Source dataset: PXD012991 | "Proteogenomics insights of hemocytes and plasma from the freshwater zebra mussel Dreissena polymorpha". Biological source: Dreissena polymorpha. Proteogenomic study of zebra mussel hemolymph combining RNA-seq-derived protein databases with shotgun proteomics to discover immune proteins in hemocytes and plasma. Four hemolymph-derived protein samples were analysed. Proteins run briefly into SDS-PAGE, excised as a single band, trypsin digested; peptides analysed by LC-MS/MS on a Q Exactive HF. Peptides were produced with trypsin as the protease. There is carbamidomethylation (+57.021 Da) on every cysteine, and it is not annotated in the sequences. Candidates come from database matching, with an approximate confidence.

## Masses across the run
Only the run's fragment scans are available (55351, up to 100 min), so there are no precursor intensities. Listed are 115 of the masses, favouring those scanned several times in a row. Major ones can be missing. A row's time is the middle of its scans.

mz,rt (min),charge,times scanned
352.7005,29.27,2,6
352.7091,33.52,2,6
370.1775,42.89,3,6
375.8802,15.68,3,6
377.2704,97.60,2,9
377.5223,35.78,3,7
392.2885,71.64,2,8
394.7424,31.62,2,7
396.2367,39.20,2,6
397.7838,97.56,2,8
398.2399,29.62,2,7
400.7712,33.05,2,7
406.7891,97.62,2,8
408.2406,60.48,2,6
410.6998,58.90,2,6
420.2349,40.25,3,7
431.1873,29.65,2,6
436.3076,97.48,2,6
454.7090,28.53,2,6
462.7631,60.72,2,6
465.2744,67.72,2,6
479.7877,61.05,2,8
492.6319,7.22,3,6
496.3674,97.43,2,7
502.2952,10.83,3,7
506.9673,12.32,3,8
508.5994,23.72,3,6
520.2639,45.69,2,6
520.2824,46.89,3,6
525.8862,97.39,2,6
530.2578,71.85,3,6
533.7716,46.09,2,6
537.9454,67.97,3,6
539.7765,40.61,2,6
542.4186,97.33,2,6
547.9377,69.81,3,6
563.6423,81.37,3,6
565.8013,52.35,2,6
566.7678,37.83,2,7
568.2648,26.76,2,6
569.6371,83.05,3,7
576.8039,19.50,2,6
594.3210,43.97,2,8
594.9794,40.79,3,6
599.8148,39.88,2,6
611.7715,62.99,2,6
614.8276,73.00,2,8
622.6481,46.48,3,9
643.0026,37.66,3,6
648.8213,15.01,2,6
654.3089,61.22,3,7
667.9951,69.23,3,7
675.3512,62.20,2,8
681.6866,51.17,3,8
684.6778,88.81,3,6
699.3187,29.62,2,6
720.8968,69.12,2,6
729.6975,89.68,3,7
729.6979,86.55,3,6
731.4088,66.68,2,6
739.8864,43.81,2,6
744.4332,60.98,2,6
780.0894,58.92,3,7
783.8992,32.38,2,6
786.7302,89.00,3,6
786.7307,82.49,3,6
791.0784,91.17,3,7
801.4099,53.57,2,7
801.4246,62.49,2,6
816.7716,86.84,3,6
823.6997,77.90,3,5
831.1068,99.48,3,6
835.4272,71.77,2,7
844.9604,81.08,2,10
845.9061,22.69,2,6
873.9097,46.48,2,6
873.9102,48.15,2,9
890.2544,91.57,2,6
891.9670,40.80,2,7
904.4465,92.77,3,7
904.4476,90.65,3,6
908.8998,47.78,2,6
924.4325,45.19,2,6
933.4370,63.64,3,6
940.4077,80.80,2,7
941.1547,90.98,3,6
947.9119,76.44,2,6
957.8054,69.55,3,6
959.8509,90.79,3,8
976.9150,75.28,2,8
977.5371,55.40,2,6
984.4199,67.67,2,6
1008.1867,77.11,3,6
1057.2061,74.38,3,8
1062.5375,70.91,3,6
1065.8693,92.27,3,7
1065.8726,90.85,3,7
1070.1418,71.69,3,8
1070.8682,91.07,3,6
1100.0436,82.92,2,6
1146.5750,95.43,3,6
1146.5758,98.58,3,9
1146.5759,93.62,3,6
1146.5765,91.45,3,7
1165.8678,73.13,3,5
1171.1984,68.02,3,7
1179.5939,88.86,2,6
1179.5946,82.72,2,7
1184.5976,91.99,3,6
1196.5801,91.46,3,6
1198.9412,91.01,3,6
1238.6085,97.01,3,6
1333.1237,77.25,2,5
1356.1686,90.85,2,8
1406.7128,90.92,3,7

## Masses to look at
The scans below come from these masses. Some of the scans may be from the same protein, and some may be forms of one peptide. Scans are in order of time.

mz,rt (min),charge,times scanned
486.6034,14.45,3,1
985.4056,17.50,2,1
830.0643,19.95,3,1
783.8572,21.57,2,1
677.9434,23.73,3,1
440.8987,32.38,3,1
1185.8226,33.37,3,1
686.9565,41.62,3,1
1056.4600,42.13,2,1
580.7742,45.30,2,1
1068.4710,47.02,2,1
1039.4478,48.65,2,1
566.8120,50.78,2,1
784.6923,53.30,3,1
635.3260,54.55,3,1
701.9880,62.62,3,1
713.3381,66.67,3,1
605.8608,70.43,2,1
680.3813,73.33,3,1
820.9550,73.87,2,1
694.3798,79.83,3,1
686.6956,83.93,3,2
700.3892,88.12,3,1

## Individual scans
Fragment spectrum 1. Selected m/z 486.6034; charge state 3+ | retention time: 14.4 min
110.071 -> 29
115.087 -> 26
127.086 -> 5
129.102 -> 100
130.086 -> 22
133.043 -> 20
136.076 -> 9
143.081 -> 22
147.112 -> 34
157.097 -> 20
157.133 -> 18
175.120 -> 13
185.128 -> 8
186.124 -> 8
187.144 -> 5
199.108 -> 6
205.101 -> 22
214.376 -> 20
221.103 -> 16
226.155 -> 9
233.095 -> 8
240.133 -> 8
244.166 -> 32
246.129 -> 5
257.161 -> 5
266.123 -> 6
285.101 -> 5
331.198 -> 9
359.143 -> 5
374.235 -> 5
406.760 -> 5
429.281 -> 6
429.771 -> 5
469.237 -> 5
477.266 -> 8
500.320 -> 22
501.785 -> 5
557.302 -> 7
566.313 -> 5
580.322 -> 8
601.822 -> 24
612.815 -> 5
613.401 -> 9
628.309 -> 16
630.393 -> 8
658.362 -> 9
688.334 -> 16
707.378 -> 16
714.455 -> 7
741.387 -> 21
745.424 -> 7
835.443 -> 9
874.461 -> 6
Proposed sequence: AALAEKEDQKNLK
Confidence: firm, 99%
Alternative assignments: none in contention
Labelled peaks: 115.087 is a2, 129.102 is y1-H2O, 130.086 is y1-NH3, 143.081 is b2, 147.112 is y1, 374.235 is y3, 501.785 is y8++, 557.302 is y9-H2O++, 601.822 is y10++, 630.393 is y5, 658.362 is y11++, 745.424 is y6, 874.461 is y7

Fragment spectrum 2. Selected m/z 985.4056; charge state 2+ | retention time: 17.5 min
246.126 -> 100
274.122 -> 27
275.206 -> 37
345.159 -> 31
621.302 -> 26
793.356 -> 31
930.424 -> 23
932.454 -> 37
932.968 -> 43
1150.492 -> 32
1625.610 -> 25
Proposed sequence: CLAGCQEGYHGDACDKK at M+1
Confidence: good, 90%
Alternative assignments: none in contention
Labelled peaks: 246.126 is a2, 274.122 is b2, 275.206 is y2, 345.159 is b3, 621.302 is y5, 793.356 is y7, 930.424 is y8, 1150.492 is y10

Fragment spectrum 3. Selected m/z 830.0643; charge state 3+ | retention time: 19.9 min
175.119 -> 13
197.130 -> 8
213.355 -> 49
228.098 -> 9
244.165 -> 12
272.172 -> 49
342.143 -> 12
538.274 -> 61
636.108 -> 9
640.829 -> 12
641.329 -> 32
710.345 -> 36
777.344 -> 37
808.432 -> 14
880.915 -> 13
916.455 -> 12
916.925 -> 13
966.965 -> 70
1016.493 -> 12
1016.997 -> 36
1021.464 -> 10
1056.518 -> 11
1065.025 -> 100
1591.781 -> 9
Proposed sequence: ASSNPVTAQRPPGEEEKGDHEPR
Confidence: good, 90%
Alternative assignments: none in contention
Labelled peaks: 175.119 is y1, 197.130 is int. PV, 228.098 is b3-H2O, 272.172 is y2, 342.143 is b4-H2O, 538.274 is y4, 710.345 is b8-H2O, 880.915 is y15++, 966.965 is y17++, 1016.493 is y18++, 1056.518 is y19-NH3++, 1065.025 is y19++

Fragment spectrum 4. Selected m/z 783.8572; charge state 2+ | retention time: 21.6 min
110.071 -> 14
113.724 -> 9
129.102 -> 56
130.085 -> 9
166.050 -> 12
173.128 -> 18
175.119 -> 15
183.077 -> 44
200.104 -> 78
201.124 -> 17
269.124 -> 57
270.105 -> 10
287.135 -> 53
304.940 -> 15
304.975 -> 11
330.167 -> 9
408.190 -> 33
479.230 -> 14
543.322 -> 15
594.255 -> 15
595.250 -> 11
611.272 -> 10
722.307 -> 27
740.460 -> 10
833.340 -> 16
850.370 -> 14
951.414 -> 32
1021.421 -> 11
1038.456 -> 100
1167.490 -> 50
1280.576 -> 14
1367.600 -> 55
Proposed sequence: AQSLESTQQDACTK
Confidence: firm, 99%
Alternative assignments: none in contention
Labelled peaks: 129.102 is y1-H2O, 130.085 is y1-NH3, 173.128 is int. SL-CO, 183.077 is b2-NH3, 200.104 is b2, 201.124 is int. SL, 269.124 is b3-H2O, 270.105 is b3-NH3, 287.135 is b3, 330.167 is int. SLE, 408.190 is y3, 479.230 is y4, 594.255 is y5, 722.307 is y6, 833.340 is y7-NH3, 850.370 is y7, 951.414 is y8, 1021.421 is y9-NH3, 1038.456 is y9, 1167.490 is y10, 1280.576 is y11, 1367.600 is y12

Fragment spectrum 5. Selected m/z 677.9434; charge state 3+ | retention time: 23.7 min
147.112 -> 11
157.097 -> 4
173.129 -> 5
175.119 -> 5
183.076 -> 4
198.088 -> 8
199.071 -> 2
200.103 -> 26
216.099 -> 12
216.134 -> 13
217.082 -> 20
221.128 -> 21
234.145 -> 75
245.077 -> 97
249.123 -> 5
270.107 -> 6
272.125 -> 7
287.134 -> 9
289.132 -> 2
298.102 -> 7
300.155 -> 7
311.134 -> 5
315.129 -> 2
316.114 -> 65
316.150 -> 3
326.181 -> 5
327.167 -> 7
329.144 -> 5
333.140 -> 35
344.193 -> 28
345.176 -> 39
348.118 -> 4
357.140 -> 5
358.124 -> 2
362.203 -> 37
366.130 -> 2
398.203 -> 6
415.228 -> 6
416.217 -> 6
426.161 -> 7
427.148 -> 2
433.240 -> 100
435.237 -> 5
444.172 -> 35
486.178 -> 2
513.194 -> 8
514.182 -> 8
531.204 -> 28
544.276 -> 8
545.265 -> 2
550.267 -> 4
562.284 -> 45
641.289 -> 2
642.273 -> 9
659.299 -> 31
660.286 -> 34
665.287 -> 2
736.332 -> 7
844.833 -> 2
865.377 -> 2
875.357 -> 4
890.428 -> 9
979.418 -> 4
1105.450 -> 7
Proposed sequence: VGDASLDCSM(ox)NEADDCKK at M+1
Confidence: good, 90%
Alternative assignments: none in contention
Labelled peaks: 147.112 is y1, 157.097 is b2, 272.125 is b3, 435.237 is y3, 550.267 is y4, 665.287 is y5, 736.332 is y6, 844.833 is y14++, 865.377 is y7, 979.418 is y8

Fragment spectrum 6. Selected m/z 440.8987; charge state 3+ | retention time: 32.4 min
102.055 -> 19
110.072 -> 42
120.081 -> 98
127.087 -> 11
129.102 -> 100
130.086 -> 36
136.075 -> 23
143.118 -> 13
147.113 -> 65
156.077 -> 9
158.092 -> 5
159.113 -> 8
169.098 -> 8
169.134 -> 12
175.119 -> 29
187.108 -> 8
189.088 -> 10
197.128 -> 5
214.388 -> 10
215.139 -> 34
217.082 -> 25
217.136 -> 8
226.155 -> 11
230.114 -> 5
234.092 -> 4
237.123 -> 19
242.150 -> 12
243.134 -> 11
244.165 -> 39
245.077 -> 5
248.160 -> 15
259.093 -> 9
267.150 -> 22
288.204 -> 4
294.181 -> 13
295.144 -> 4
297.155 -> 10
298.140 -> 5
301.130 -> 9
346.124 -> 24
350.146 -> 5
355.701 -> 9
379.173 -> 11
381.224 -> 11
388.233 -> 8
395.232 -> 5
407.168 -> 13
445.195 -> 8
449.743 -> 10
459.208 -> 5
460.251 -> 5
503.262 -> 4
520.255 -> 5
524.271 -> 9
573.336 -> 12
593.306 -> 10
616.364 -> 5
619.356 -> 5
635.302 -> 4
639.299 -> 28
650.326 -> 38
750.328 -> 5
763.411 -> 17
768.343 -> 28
Proposed sequence: VSEEILGPDHPK
Confidence: firm, 99%
Alternative assignments: none in contention
Labelled peaks: 102.055 is imm E, 110.072 is imm H, 129.102 is y1-H2O, 130.086 is y1-NH3, 147.113 is y1, 159.113 is a2, 169.098 is b2-H2O, 187.108 is b2, 226.155 is y2-H2O, 244.165 is y2, 297.155 is y5++, 298.140 is b3-H2O, 346.124 is int. SEE, 350.146 is int. PDH, 381.224 is y3, 407.168 is int. GPDH, 445.195 is b4, 459.208 is int. SEEI, 593.306 is y5, 650.326 is y6, 763.411 is y7

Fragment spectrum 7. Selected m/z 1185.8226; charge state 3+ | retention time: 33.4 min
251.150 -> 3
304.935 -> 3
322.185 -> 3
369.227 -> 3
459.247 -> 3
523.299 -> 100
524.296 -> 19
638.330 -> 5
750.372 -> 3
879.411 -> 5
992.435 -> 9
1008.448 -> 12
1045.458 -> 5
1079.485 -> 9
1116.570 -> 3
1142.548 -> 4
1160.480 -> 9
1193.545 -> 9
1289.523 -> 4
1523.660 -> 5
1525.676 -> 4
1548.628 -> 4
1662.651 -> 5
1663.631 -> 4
Proposed sequence: LHAHYQEEANTDNNQQDEEEDYEDDPGPPR
Confidence: firm, 99%
Alternative assignments: none in contention
Labelled peaks: 251.150 is b2, 322.185 is b3, 369.227 is y3, 459.247 is b4, 523.299 is y5, 638.330 is y6, 750.372 is b6, 879.411 is b7, 1008.448 is b8, 1045.458 is y9, 1079.485 is b9, 1160.480 is y10, 1193.545 is b10, 1289.523 is y11, 1523.660 is b13, 1662.651 is y14

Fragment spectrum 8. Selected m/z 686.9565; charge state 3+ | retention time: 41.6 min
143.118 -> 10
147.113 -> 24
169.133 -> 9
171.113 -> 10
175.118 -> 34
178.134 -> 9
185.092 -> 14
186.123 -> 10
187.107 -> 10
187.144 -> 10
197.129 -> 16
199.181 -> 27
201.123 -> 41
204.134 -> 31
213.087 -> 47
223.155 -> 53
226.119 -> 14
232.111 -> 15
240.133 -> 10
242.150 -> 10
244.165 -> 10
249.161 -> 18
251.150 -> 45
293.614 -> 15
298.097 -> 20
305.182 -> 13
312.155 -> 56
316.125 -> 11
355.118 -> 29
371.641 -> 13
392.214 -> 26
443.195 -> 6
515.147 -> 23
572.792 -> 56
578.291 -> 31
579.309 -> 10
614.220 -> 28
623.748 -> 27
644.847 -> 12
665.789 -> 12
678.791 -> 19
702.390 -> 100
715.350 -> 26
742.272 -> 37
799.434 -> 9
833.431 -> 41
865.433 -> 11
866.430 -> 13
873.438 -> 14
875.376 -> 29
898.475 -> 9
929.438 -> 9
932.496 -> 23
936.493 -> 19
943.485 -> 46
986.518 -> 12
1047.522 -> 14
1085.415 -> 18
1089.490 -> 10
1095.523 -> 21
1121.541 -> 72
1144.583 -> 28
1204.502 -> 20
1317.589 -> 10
Proposed sequence: CGHCVQIDDVCHWSTGK
Confidence: firm, 99%
Alternative assignments: none in contention
Labelled peaks: 147.113 is y1, 186.123 is y2-H2O, 187.107 is y2-NH3, 204.134 is y2, 305.182 is y3, 355.118 is b3, 371.641 is b6++, 392.214 is y4, 515.147 is b4, 578.291 is y5, 614.220 is b5, 715.350 is y6, 742.272 is b6, 875.376 is y7, 1085.415 is b9, 1089.490 is y9, 1204.502 is y10, 1317.589 is y11

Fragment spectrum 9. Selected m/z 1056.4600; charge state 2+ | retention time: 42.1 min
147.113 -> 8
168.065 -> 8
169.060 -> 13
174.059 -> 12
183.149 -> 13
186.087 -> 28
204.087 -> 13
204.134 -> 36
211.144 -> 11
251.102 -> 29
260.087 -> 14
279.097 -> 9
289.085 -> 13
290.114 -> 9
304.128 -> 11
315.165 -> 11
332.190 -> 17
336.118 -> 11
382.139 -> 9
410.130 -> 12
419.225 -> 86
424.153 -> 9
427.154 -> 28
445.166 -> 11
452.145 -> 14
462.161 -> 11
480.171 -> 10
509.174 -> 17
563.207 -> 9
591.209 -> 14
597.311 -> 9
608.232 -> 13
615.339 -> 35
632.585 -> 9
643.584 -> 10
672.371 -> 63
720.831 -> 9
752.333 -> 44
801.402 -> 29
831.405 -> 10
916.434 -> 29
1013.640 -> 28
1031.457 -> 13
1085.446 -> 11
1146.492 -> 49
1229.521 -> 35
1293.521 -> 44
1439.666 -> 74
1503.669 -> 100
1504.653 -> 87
Proposed sequence: GQSGDYPIM(ox)DDDEGPVSQGK at M+1
Confidence: good, 90%
Alternative assignments: none in contention
Labelled peaks: 147.113 is y1, 169.060 is b2-NH3, 183.149 is int. PI-CO, 186.087 is b2, 204.134 is y2, 211.144 is int. PI, 251.102 is int. DY-CO, 260.087 is int. SGD, 279.097 is int. DY, 315.165 is y3-NH3, 332.190 is y3, 336.118 is int. GDY, 419.225 is y4, 427.154 is b5-H2O, 445.166 is b5, 591.209 is b6-NH3, 608.232 is b6, 615.339 is y6, 672.371 is y7, 752.333 is y14++, 801.402 is y8, 916.434 is y9, 1031.457 is y10, 1146.492 is y11, 1229.521 is y12-CH4SO, 1293.521 is y12, 1439.666 is y14-CH4SO, 1503.669 is y14

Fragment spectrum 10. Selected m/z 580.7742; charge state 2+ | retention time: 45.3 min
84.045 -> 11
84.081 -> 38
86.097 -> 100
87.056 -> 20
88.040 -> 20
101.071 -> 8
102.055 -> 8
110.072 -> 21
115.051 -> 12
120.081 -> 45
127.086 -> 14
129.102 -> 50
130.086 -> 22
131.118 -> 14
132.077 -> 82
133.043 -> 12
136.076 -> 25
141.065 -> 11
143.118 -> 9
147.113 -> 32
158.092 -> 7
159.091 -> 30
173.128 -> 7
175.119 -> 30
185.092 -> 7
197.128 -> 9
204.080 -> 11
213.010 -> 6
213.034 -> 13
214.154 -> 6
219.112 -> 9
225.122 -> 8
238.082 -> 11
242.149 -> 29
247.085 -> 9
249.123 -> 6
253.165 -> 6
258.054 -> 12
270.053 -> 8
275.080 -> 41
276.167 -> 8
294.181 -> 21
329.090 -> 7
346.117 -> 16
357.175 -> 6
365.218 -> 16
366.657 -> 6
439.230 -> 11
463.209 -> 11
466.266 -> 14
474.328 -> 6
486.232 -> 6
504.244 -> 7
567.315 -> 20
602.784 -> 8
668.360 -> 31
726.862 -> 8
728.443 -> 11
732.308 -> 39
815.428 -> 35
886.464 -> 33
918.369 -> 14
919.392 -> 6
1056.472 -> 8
Proposed sequence: NCAFTTTAFK
Confidence: firm, 99%
Alternative assignments: none in contention
Labelled peaks: 84.081 is imm K-NH3, 87.056 is a1, 120.081 is imm F, 129.102 is y1-H2O, 130.086 is y1-NH3, 133.043 is imm C(cam), 147.113 is y1, 247.085 is a2, 258.054 is b2-NH3, 275.080 is b2, 294.181 is y2, 329.090 is b3-NH3, 346.117 is b3, 365.218 is y3, 466.266 is y4, 567.315 is y5, 668.360 is y6, 815.428 is y7, 886.464 is y8

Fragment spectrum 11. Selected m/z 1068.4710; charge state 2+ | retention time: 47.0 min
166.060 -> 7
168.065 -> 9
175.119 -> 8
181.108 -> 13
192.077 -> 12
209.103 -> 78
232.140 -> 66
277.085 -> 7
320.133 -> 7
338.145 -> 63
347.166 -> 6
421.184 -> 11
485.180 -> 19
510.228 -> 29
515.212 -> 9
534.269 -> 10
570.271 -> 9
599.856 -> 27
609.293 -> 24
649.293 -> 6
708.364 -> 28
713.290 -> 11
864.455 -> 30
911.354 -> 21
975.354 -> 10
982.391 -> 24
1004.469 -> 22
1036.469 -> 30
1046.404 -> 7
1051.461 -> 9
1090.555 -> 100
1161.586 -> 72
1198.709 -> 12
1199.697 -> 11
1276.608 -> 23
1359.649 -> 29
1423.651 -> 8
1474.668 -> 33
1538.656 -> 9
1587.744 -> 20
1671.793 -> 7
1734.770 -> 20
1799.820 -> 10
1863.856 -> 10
Proposed sequence: AHEM(ox)IDM(ox)DAPEGVVVYDGR
Confidence: firm, 99%
Alternative assignments: none in contention
Labelled peaks: 175.119 is y1, 181.108 is a2, 209.103 is b2, 232.140 is y2, 277.085 is int. EM(ox), 320.133 is b3-H2O, 338.145 is b3, 347.166 is y3, 421.184 is b4-CH4SO, 485.180 is b4, 510.228 is y4, 534.269 is b5-CH4SO, 609.293 is y5, 649.293 is b6-CH4SO, 708.364 is y6, 713.290 is b6, 864.455 is y8, 911.354 is b8-CH4SO, 975.354 is b8, 982.391 is b9-CH4SO, 1036.469 is precursor-CH4SO++, 1090.555 is y10, 1161.586 is y11, 1276.608 is y12, 1359.649 is y13-CH4SO, 1423.651 is y13, 1474.668 is y14-CH4SO

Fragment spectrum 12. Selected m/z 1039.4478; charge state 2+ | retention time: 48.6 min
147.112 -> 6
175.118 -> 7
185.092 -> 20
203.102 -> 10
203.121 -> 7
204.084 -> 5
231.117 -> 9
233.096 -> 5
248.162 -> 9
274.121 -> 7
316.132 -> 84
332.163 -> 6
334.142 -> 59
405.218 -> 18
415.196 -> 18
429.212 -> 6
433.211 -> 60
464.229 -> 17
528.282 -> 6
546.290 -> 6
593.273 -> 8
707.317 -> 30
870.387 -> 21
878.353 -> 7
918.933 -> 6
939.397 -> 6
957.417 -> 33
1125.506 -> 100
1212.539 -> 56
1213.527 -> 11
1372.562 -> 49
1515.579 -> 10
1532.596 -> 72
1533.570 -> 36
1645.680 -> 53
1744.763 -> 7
Proposed sequence: TTMVICCSPASYNESETK
Confidence: firm, 99%
Alternative assignments: none in contention
Labelled peaks: 147.112 is y1, 185.092 is b2-H2O, 203.102 is b2, 203.121 is int. MV-CO, 231.117 is int. MV, 233.096 is int. TM, 248.162 is y2, 274.121 is int. IC, 316.132 is b3-H2O, 332.163 is int. TMV, 334.142 is b3, 405.218 is a4, 415.196 is b4-H2O, 433.211 is b4, 464.229 is y4, 528.282 is b5-H2O, 546.290 is b5, 593.273 is y5, 707.317 is y6, 870.387 is y7, 939.397 is y8-H2O, 957.417 is y8, 1125.506 is y10, 1212.539 is y11, 1372.562 is y12, 1515.579 is y13-NH3, 1532.596 is y13, 1645.680 is y14, 1744.763 is y15

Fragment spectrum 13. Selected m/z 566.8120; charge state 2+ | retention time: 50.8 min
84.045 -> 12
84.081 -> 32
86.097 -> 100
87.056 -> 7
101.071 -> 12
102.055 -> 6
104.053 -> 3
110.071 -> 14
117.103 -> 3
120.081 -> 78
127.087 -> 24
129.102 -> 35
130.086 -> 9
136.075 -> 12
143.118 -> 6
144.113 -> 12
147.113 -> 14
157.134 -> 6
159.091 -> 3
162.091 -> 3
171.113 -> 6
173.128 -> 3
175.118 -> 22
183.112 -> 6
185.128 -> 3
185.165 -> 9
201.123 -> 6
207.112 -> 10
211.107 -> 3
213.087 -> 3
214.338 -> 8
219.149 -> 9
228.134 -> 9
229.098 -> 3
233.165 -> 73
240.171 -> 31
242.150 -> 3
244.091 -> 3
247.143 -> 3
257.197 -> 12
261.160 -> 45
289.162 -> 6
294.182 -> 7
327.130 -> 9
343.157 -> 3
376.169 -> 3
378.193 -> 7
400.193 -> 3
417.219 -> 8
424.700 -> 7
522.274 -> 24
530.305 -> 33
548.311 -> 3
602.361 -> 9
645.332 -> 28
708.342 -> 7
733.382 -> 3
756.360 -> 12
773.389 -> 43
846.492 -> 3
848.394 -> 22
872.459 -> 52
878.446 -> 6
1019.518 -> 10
Proposed sequence: LFVQDLQNR
Confidence: firm, 99%
Alternative assignments: none in contention
Labelled peaks: 84.045 is imm Q-NH3, 86.097 is imm L/I, 87.056 is imm N, 101.071 is imm Q, 120.081 is imm F, 175.118 is y1, 219.149 is int. FV-CO, 228.134 is int. VQ, 233.165 is a2, 242.150 is int. LQ, 244.091 is int. QD, 247.143 is int. FV, 261.160 is b2, 289.162 is y2, 378.193 is y6-H2O++, 400.193 is y3-NH3, 417.219 is y3, 530.305 is y4, 645.332 is y5, 756.360 is y6-NH3, 773.389 is y6, 872.459 is y7, 1019.518 is y8

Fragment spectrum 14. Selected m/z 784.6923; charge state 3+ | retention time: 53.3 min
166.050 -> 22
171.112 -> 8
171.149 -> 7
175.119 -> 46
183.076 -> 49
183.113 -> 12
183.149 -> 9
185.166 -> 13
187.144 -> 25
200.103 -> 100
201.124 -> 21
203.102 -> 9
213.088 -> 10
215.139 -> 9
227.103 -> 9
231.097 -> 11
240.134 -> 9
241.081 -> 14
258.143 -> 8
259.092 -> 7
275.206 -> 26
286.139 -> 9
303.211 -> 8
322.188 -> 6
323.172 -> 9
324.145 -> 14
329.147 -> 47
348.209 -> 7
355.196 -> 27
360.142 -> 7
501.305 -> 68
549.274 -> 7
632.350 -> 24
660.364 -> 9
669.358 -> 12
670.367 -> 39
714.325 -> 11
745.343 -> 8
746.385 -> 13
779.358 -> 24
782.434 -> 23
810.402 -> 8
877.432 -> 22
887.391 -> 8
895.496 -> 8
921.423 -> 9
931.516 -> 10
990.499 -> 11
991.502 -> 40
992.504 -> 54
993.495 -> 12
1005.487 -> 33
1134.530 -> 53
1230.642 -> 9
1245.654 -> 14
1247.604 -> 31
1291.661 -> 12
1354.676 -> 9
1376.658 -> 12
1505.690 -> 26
Proposed sequence: AQEVGMTEEEIEQMNMPEKK at M+1
Confidence: firm, 99%
Alternative assignments: none in contention
Labelled peaks: 183.076 is b2-NH3, 200.103 is b2, 203.102 is int. TE-CO, 213.088 is int. TE-H2O, 227.103 is int. PE, 231.097 is int. TE, 241.081 is int. EE-H2O, 259.092 is int. EE, 275.206 is y2, 286.139 is int. EVG, 329.147 is b3, 355.196 is int. PEK, 360.142 is int. TEE, 501.305 is y4, 632.350 is y5, 746.385 is y6, 877.432 is y7, 1005.487 is y8, 1134.530 is y9, 1247.604 is y10, 1376.658 is y11, 1505.690 is y12

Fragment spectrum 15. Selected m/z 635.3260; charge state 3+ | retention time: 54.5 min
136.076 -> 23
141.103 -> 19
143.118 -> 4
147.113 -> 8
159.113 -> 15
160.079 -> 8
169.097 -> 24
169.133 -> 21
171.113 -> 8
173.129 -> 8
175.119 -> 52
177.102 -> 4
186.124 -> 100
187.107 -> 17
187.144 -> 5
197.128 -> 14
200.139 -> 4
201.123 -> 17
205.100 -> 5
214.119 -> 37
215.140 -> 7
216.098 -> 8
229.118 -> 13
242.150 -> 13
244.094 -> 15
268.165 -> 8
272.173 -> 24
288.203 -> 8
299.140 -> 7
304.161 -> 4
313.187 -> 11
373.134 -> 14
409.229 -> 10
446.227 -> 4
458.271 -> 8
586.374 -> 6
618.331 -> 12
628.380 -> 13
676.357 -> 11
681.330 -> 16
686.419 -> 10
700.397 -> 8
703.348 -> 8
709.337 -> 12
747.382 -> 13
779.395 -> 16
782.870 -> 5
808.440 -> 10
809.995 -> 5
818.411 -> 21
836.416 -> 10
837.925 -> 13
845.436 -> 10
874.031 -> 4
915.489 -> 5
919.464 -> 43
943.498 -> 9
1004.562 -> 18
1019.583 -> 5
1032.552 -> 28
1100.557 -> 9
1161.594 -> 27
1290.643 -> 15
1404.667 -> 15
Proposed sequence: NVVSVNEELTAEEWKR at M+1
Confidence: firm, 99%
Alternative assignments: none in contention
Labelled peaks: 159.113 is int. VS-CO, 169.097 is int. VS-H2O, 175.119 is y1, 186.124 is a2, 187.107 is int. VS, 187.144 is int. LT-CO, 197.128 is int. LT-H2O, 214.119 is b2, 215.140 is int. LT, 216.098 is int. NE-CO, 244.094 is int. NE, 313.187 is b3, 373.134 is int. NEE, 618.331 is y4, 747.382 is y5, 818.411 is y6, 836.416 is y14-H2O++, 845.436 is y14++, 919.464 is y7, 1032.552 is y8, 1161.594 is y9, 1290.643 is y10, 1404.667 is y11

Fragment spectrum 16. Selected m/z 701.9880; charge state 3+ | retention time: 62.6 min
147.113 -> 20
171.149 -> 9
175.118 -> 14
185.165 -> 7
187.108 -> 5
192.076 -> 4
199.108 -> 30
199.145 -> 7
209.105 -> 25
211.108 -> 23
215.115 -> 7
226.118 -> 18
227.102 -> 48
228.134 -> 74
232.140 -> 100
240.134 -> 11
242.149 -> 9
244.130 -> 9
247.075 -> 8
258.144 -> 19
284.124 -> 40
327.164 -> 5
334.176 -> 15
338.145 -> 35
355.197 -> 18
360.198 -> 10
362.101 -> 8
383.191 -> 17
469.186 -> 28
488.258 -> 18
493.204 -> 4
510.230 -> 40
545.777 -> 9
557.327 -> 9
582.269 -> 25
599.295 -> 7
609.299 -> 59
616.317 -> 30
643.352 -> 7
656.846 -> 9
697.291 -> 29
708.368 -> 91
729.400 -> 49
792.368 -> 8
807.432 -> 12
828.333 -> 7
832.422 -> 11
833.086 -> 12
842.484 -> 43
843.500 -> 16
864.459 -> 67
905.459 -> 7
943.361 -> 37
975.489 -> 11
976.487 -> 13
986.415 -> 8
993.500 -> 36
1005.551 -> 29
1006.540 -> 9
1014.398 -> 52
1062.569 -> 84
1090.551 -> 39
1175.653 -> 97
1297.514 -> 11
Relative to scan 11, this peptide measures about 31.99 Da lighter. Shared peaks include that scan's b3, y1, y2, y4, y5, y6, y8 and y10. Moved by the same mass: scan 11's b8 to 943.361.
Proposed sequence: AHEMIDMDAPEGVVVYDGR
Confidence: firm, 99%
Alternative assignments: none in contention
Labelled peaks: 171.149 is int. VV-CO, 175.118 is y1, 199.108 is int. PE-CO, 199.145 is int. VV, 209.105 is b2, 215.115 is y2-NH3, 227.102 is int. PE, 232.140 is y2, 247.075 is int. DM, 284.124 is int. DAP, 338.145 is b3, 362.101 is int. DMD, 383.191 is int. PEGV, 469.186 is b4, 493.204 is y4-NH3, 510.230 is y4, 545.777 is y10++, 582.269 is b5, 609.299 is y5, 697.291 is b6, 708.368 is y6, 807.432 is y7, 828.333 is b7, 864.459 is y8, 943.361 is b8, 975.489 is y9-H2O, 976.487 is y9-H2O 13C, 993.500 is y9, 1014.398 is b9, 1090.551 is y10, 1297.514 is b12

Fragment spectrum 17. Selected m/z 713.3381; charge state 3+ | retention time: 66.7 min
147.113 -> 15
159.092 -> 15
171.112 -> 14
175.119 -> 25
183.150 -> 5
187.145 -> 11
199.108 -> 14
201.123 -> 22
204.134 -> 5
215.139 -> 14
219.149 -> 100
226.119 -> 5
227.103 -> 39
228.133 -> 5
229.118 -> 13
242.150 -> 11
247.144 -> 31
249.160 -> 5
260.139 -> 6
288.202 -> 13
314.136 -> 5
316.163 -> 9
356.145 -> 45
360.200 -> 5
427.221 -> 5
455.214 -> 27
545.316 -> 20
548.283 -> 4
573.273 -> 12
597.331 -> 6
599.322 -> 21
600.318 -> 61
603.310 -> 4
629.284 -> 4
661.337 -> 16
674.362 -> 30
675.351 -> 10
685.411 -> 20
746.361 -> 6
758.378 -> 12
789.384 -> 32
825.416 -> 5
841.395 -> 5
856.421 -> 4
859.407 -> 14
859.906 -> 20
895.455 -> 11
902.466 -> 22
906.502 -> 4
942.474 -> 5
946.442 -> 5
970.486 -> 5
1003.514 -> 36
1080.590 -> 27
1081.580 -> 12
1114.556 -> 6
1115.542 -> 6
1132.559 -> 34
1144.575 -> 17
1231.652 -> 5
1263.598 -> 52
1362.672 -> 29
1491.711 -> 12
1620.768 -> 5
Proposed sequence: FVSSPEEVMETIDEGKANR
Confidence: firm, 99%
Alternative assignments: none in contention
Labelled peaks: 175.119 is y1, 187.145 is int. TI-CO, 199.108 is int. PE-CO, 201.123 is int. EV-CO, 215.139 is int. TI, 219.149 is a2, 227.103 is int. PE, 229.118 is int. EV, 247.144 is b2, 314.136 is int. SPE, 316.163 is b3-H2O, 356.145 is int. PEE, 360.200 is y3, 455.214 is int. PEEV, 545.316 is y5, 674.362 is y6, 746.361 is y13++, 789.384 is y7, 859.407 is y15++, 859.906 is y15++ 13C, 902.466 is y8, 946.442 is y17++, 1003.514 is y9, 1114.556 is y10-H2O, 1115.542 is y10-NH3, 1132.559 is y10, 1263.598 is y11, 1362.672 is y12, 1491.711 is y13, 1620.768 is y14

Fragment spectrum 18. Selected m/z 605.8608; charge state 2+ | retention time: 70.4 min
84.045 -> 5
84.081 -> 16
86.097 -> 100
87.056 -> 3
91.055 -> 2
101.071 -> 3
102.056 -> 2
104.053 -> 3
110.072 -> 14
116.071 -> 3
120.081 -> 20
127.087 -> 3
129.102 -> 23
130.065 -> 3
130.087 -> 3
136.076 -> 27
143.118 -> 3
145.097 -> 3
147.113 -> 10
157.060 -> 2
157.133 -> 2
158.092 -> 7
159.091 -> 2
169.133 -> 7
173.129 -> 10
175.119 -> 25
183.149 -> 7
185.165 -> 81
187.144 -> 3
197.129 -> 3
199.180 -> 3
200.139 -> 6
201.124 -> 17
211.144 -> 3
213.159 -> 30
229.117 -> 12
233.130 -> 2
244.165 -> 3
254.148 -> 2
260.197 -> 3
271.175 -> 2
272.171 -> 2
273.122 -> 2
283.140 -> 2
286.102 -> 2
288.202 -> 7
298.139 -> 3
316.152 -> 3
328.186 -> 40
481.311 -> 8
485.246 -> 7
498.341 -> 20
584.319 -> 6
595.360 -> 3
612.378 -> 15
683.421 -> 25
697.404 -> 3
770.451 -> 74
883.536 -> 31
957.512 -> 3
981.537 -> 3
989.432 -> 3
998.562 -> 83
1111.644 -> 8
Proposed sequence: VLDLSANPILR
Confidence: firm, 99%
Alternative assignments: none in contention
Labelled peaks: 86.097 is imm L/I, 87.056 is imm N, 158.092 is y1-NH3, 173.129 is int. LS-CO, 175.119 is y1, 183.149 is int. PI-CO, 185.165 is a2, 201.124 is int. LS, 211.144 is int. PI, 213.159 is b2, 229.117 is int. LD, 271.175 is y2-NH3, 283.140 is int. ANP, 288.202 is y2, 298.139 is int. DLS-H2O, 316.152 is int. DLS, 328.186 is b3, 481.311 is y4-NH3, 498.341 is y4, 595.360 is y5-NH3, 612.378 is y5, 683.421 is y6, 770.451 is y7, 883.536 is y8, 981.537 is y9-NH3, 998.562 is y9, 1111.644 is y10

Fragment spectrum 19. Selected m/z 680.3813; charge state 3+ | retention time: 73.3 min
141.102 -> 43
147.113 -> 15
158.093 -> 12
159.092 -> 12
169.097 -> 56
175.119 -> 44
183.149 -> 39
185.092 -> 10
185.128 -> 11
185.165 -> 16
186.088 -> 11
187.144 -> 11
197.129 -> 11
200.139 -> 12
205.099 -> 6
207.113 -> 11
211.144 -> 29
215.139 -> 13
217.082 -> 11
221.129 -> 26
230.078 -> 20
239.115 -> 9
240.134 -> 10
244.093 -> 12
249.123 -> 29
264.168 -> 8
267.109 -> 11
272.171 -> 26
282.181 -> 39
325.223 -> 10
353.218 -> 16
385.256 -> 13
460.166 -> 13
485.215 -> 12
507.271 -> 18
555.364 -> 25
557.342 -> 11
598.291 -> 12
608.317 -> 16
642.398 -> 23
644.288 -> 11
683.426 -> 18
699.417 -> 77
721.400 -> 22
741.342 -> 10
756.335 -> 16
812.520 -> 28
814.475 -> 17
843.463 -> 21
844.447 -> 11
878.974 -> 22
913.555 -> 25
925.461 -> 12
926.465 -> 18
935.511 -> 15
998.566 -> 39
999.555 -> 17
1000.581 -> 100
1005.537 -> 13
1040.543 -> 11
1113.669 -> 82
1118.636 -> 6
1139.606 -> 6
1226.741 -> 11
Proposed sequence: APLASEENILSTLGPKLER at M+1
Confidence: firm, 99%
Alternative assignments: none in contention
Labelled peaks: 141.102 is a2, 158.093 is y1-NH3, 169.097 is b2, 175.119 is y1, 183.149 is int. PL-CO, 185.128 is int. LA, 187.144 is int. TL-CO, 197.129 is int. TL-H2O, 211.144 is int. PL, 215.139 is int. TL, 217.082 is int. SE, 244.093 is int. EN, 264.168 is b3-H2O, 282.181 is b3, 325.223 is a4, 353.218 is b4, 460.166 is int. SEEN, 557.342 is y10++, 642.398 is y5, 699.417 is y6, 843.463 is y15++, 878.974 is y16++, 913.555 is y8, 925.461 is b9, 926.465 is b9 13C, 935.511 is y17++, 1000.581 is y9, 1113.669 is y10, 1226.741 is y11

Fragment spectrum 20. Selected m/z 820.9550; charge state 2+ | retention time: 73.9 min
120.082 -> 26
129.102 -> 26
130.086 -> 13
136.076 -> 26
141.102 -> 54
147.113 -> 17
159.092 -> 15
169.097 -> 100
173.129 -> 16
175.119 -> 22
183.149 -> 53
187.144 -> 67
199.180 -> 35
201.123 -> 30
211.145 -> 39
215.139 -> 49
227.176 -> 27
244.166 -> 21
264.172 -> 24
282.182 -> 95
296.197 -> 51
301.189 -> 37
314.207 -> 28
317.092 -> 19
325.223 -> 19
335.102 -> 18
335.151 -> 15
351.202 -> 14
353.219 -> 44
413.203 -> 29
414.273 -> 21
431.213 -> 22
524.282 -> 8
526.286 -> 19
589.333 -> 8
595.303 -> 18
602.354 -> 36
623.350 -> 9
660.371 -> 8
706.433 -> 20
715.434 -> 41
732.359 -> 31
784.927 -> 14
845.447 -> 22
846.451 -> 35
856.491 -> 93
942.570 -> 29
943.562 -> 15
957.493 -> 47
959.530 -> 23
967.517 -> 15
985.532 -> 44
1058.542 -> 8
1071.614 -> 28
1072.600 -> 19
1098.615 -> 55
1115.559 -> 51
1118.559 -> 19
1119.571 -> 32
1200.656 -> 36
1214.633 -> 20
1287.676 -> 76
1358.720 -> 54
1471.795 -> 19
Proposed sequence: APLASEENILSTLGPK at M+1
Confidence: firm, 99%
Alternative assignments: none in contention
Labelled peaks: 129.102 is y1-H2O, 130.086 is y1-NH3, 141.102 is a2, 147.113 is y1, 169.097 is b2, 244.166 is y2, 264.172 is b3-H2O, 282.182 is b3, 296.197 is int. ILS-H2O, 301.189 is y3, 314.207 is int. ILS, 325.223 is a4, 353.219 is b4, 414.273 is y4, 602.354 is y6, 715.434 is y7, 784.927 is y15++, 942.570 is y9, 1071.614 is y10, 1200.656 is y11, 1287.676 is y12, 1358.720 is y13, 1471.795 is y14

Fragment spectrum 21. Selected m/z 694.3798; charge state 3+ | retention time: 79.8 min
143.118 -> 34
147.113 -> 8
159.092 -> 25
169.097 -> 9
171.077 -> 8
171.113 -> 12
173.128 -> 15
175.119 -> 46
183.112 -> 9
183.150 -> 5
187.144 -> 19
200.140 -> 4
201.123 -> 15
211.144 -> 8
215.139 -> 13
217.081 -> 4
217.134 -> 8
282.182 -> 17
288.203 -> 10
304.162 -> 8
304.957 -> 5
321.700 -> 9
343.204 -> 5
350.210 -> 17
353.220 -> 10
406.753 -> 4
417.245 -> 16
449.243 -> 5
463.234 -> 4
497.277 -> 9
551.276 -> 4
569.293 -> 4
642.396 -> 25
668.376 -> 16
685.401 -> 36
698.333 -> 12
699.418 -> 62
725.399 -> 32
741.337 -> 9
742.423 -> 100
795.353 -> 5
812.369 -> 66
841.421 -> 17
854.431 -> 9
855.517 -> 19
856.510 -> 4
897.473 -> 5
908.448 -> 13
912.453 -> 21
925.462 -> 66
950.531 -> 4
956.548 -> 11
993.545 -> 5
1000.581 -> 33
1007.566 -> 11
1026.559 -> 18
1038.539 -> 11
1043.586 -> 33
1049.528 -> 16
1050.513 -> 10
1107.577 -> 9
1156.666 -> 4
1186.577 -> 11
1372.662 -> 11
Proposed sequence: APLASEENILSTLGPK(carb)LER
Confidence: good, 90%
Alternative assignments: none in contention
Labelled peaks: 143.118 is int. LG-CO, 169.097 is b2, 171.113 is int. LG, 173.128 is int. LS-CO, 175.119 is y1, 183.112 is int. LS-H2O, 183.150 is int. PL-CO, 187.144 is int. TL-CO, 201.123 is int. LS, 211.144 is int. PL, 215.139 is int. TL, 217.081 is int. SE, 282.182 is b3, 304.162 is y2, 343.204 is y5++, 353.220 is b4, 417.245 is y3, 551.276 is b6-H2O, 569.293 is b6, 668.376 is y5-NH3, 685.401 is y5, 698.333 is b7, 725.399 is y6-NH3, 742.423 is y6, 795.353 is b8-NH3, 812.369 is b8, 855.517 is y7, 897.473 is a9, 908.448 is b9-NH3, 925.462 is b9, 956.548 is y8, 1026.559 is y9-NH3, 1038.539 is b10, 1043.586 is y9, 1107.577 is b11-H2O, 1156.666 is y10

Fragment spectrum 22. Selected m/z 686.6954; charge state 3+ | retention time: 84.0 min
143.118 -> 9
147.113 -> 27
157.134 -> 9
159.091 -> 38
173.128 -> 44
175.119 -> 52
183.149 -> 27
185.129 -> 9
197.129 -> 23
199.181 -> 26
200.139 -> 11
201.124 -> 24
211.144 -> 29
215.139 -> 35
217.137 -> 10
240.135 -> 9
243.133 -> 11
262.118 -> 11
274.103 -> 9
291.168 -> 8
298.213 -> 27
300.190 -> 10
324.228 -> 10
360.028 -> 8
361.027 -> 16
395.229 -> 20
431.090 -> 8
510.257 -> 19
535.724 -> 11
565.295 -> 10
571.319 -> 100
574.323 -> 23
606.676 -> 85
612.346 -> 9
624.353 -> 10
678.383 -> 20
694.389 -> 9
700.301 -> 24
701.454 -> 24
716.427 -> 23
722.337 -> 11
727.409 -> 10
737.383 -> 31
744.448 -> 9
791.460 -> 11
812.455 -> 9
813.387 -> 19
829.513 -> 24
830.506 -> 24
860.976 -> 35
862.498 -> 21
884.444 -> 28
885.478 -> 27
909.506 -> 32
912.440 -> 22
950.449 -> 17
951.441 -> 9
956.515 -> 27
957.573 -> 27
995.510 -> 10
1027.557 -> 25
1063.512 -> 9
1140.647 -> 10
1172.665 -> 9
Proposed sequence: unidentified

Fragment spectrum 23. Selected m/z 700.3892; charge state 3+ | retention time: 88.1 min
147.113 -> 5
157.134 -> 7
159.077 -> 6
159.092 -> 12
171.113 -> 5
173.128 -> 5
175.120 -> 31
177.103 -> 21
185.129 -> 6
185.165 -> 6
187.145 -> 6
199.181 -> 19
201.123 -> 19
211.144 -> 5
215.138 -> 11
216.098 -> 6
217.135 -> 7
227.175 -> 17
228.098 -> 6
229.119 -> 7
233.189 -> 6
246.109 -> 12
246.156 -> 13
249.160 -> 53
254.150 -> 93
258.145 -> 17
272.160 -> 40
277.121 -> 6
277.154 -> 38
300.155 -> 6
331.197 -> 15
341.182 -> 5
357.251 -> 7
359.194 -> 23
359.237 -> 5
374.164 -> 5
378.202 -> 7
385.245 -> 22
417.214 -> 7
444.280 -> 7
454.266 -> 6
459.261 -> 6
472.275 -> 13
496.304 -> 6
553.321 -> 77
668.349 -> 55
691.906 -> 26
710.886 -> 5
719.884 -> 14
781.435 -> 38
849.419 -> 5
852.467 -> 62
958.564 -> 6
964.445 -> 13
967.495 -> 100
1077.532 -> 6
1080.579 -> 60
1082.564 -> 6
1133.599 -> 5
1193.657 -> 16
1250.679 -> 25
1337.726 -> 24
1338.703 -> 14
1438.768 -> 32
Proposed sequence: ASILYITSGLLDAIDGHLAR
Confidence: firm, 99%
Alternative assignments: none in contention
Labelled peaks: 157.134 is int. AI-CO, 159.077 is b2, 171.113 is int. GL, 173.128 is int. SI-CO, 175.120 is y1, 185.129 is int. AI, 187.145 is int. IT-CO, 199.181 is int. IL-CO, 201.123 is int. SI, 215.138 is int. IT, 227.175 is int. IL, 228.098 is int. TSG-H2O, 229.119 is int. LD, 246.109 is int. TSG, 246.156 is y2, 249.160 is int. LY-CO, 254.150 is b3-H2O, 258.145 is int. SGL, 272.160 is b3, 277.154 is int. LY, 300.155 is int. LDA, 357.251 is a4, 359.194 is int. ITSG, 359.237 is y3, 378.202 is int. YIT, 385.245 is b4, 496.304 is y4, 553.321 is y5, 668.349 is y6, 710.886 is y14-H2O++, 719.884 is y14++, 781.435 is y7, 852.467 is y8, 967.495 is y9, 1080.579 is y10, 1193.657 is y11, 1250.679 is y12, 1337.726 is y13, 1438.768 is y14

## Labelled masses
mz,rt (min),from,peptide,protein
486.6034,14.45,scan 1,AALAEKEDQKNLK,SAP domain-containing protein (A0A9D4L8W3)
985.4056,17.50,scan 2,CLAGCQEGYHGDACDKK at M+1,Uncharacterized protein (A0A9D4R041)
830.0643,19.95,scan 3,ASSNPVTAQRPPGEEEKGDHEPR,Uncharacterized protein (A0A9D4R041)
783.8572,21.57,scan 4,AQSLESTQQDACTK,Kinesin-like protein (A0A9D4FG70)
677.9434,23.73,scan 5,VGDASLDCSM(ox)NEADDCKK at M+1,Uncharacterized protein (A0A9D4R041)
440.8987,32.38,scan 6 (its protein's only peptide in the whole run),VSEEILGPDHPK,NACHT domain-containing protein (A0A9D4QZD1) (rests on one peptide)
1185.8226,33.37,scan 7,LHAHYQEEANTDNNQQDEEEDYEDDPGPPR,SAP domain-containing protein (A0A9D4L8W3)
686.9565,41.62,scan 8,CGHCVQIDDVCHWSTGK,Uncharacterized protein (A0A9D4R041)
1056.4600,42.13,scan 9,GQSGDYPIM(ox)DDDEGPVSQGK at M+1,Uncharacterized protein (A0A9D4R041)
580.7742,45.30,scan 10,NCAFTTTAFK,Uncharacterized protein (A0A9D4R041)
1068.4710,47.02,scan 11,AHEM(ox)IDM(ox)DAPEGVVVYDGR,Uncharacterized protein (A0A9D4R041)
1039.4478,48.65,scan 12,TTMVICCSPASYNESETK,Kinesin-like protein (A0A9D4FG70)
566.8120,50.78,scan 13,LFVQDLQNR,Kinesin-like protein (A0A9D4FG70)
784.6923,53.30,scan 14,AQEVGMTEEEIEQMNMPEKK at M+1,SAP domain-containing protein (A0A9D4L8W3)
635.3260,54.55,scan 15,NVVSVNEELTAEEWKR at M+1,Kinesin-like protein (A0A9D4FG70)
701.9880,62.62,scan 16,AHEMIDMDAPEGVVVYDGR,Uncharacterized protein (A0A9D4R041)
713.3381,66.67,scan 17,FVSSPEEVMETIDEGKANR,Kinesin-like protein (A0A9D4FG70)
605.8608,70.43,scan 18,VLDLSANPILR,CDP-diacylglycerol--inositol 3-phosphatidyltransferase (A0A9D4NBB9)
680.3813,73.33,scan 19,APLASEENILSTLGPKLER at M+1,Uncharacterized protein (A0A9D4R041)
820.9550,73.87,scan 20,APLASEENILSTLGPK at M+1,Uncharacterized protein (A0A9D4R041)
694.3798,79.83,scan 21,APLASEENILSTLGPK(carb)LER,Uncharacterized protein (A0A9D4R041)
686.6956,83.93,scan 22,unassigned,-
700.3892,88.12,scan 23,ASILYITSGLLDAIDGHLAR,CDP-diacylglycerol--inositol 3-phosphatidyltransferase (A0A9D4NBB9)

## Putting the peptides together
- Scans 1, 7 and 14: 3 peptides of SAP domain-containing protein (DPMN_095967, A0A9D4L8W3). These scans cover residues 42-71, 547-566 and 799-811 of its 1155 residues.
- Scans 2, 3, 5, 8, 9, 10, 11, 16, 19, 20 and 21: 9 peptides of Uncharacterized protein (DPMN_091589, A0A9D4R041). These scans cover residues 198-215, 284-293, 470-503, 673-692, 714-755 and 851-869 of its 910 residues.
- Scans 4, 12, 13, 15 and 17: 5 peptides of Kinesin-like protein (DPMN_149554, A0A9D4FG70). These scans cover residues 184-202, 309-326, 340-355, 623-636 and 814-822 of its 970 residues.
- Scans 18 and 23: 2 peptides of CDP-diacylglycerol--inositol 3-phosphatidyltransferase (DPMN_014719, A0A9D4NBB9). These scans cover residues 35-54 and 121-131 of its 215 residues.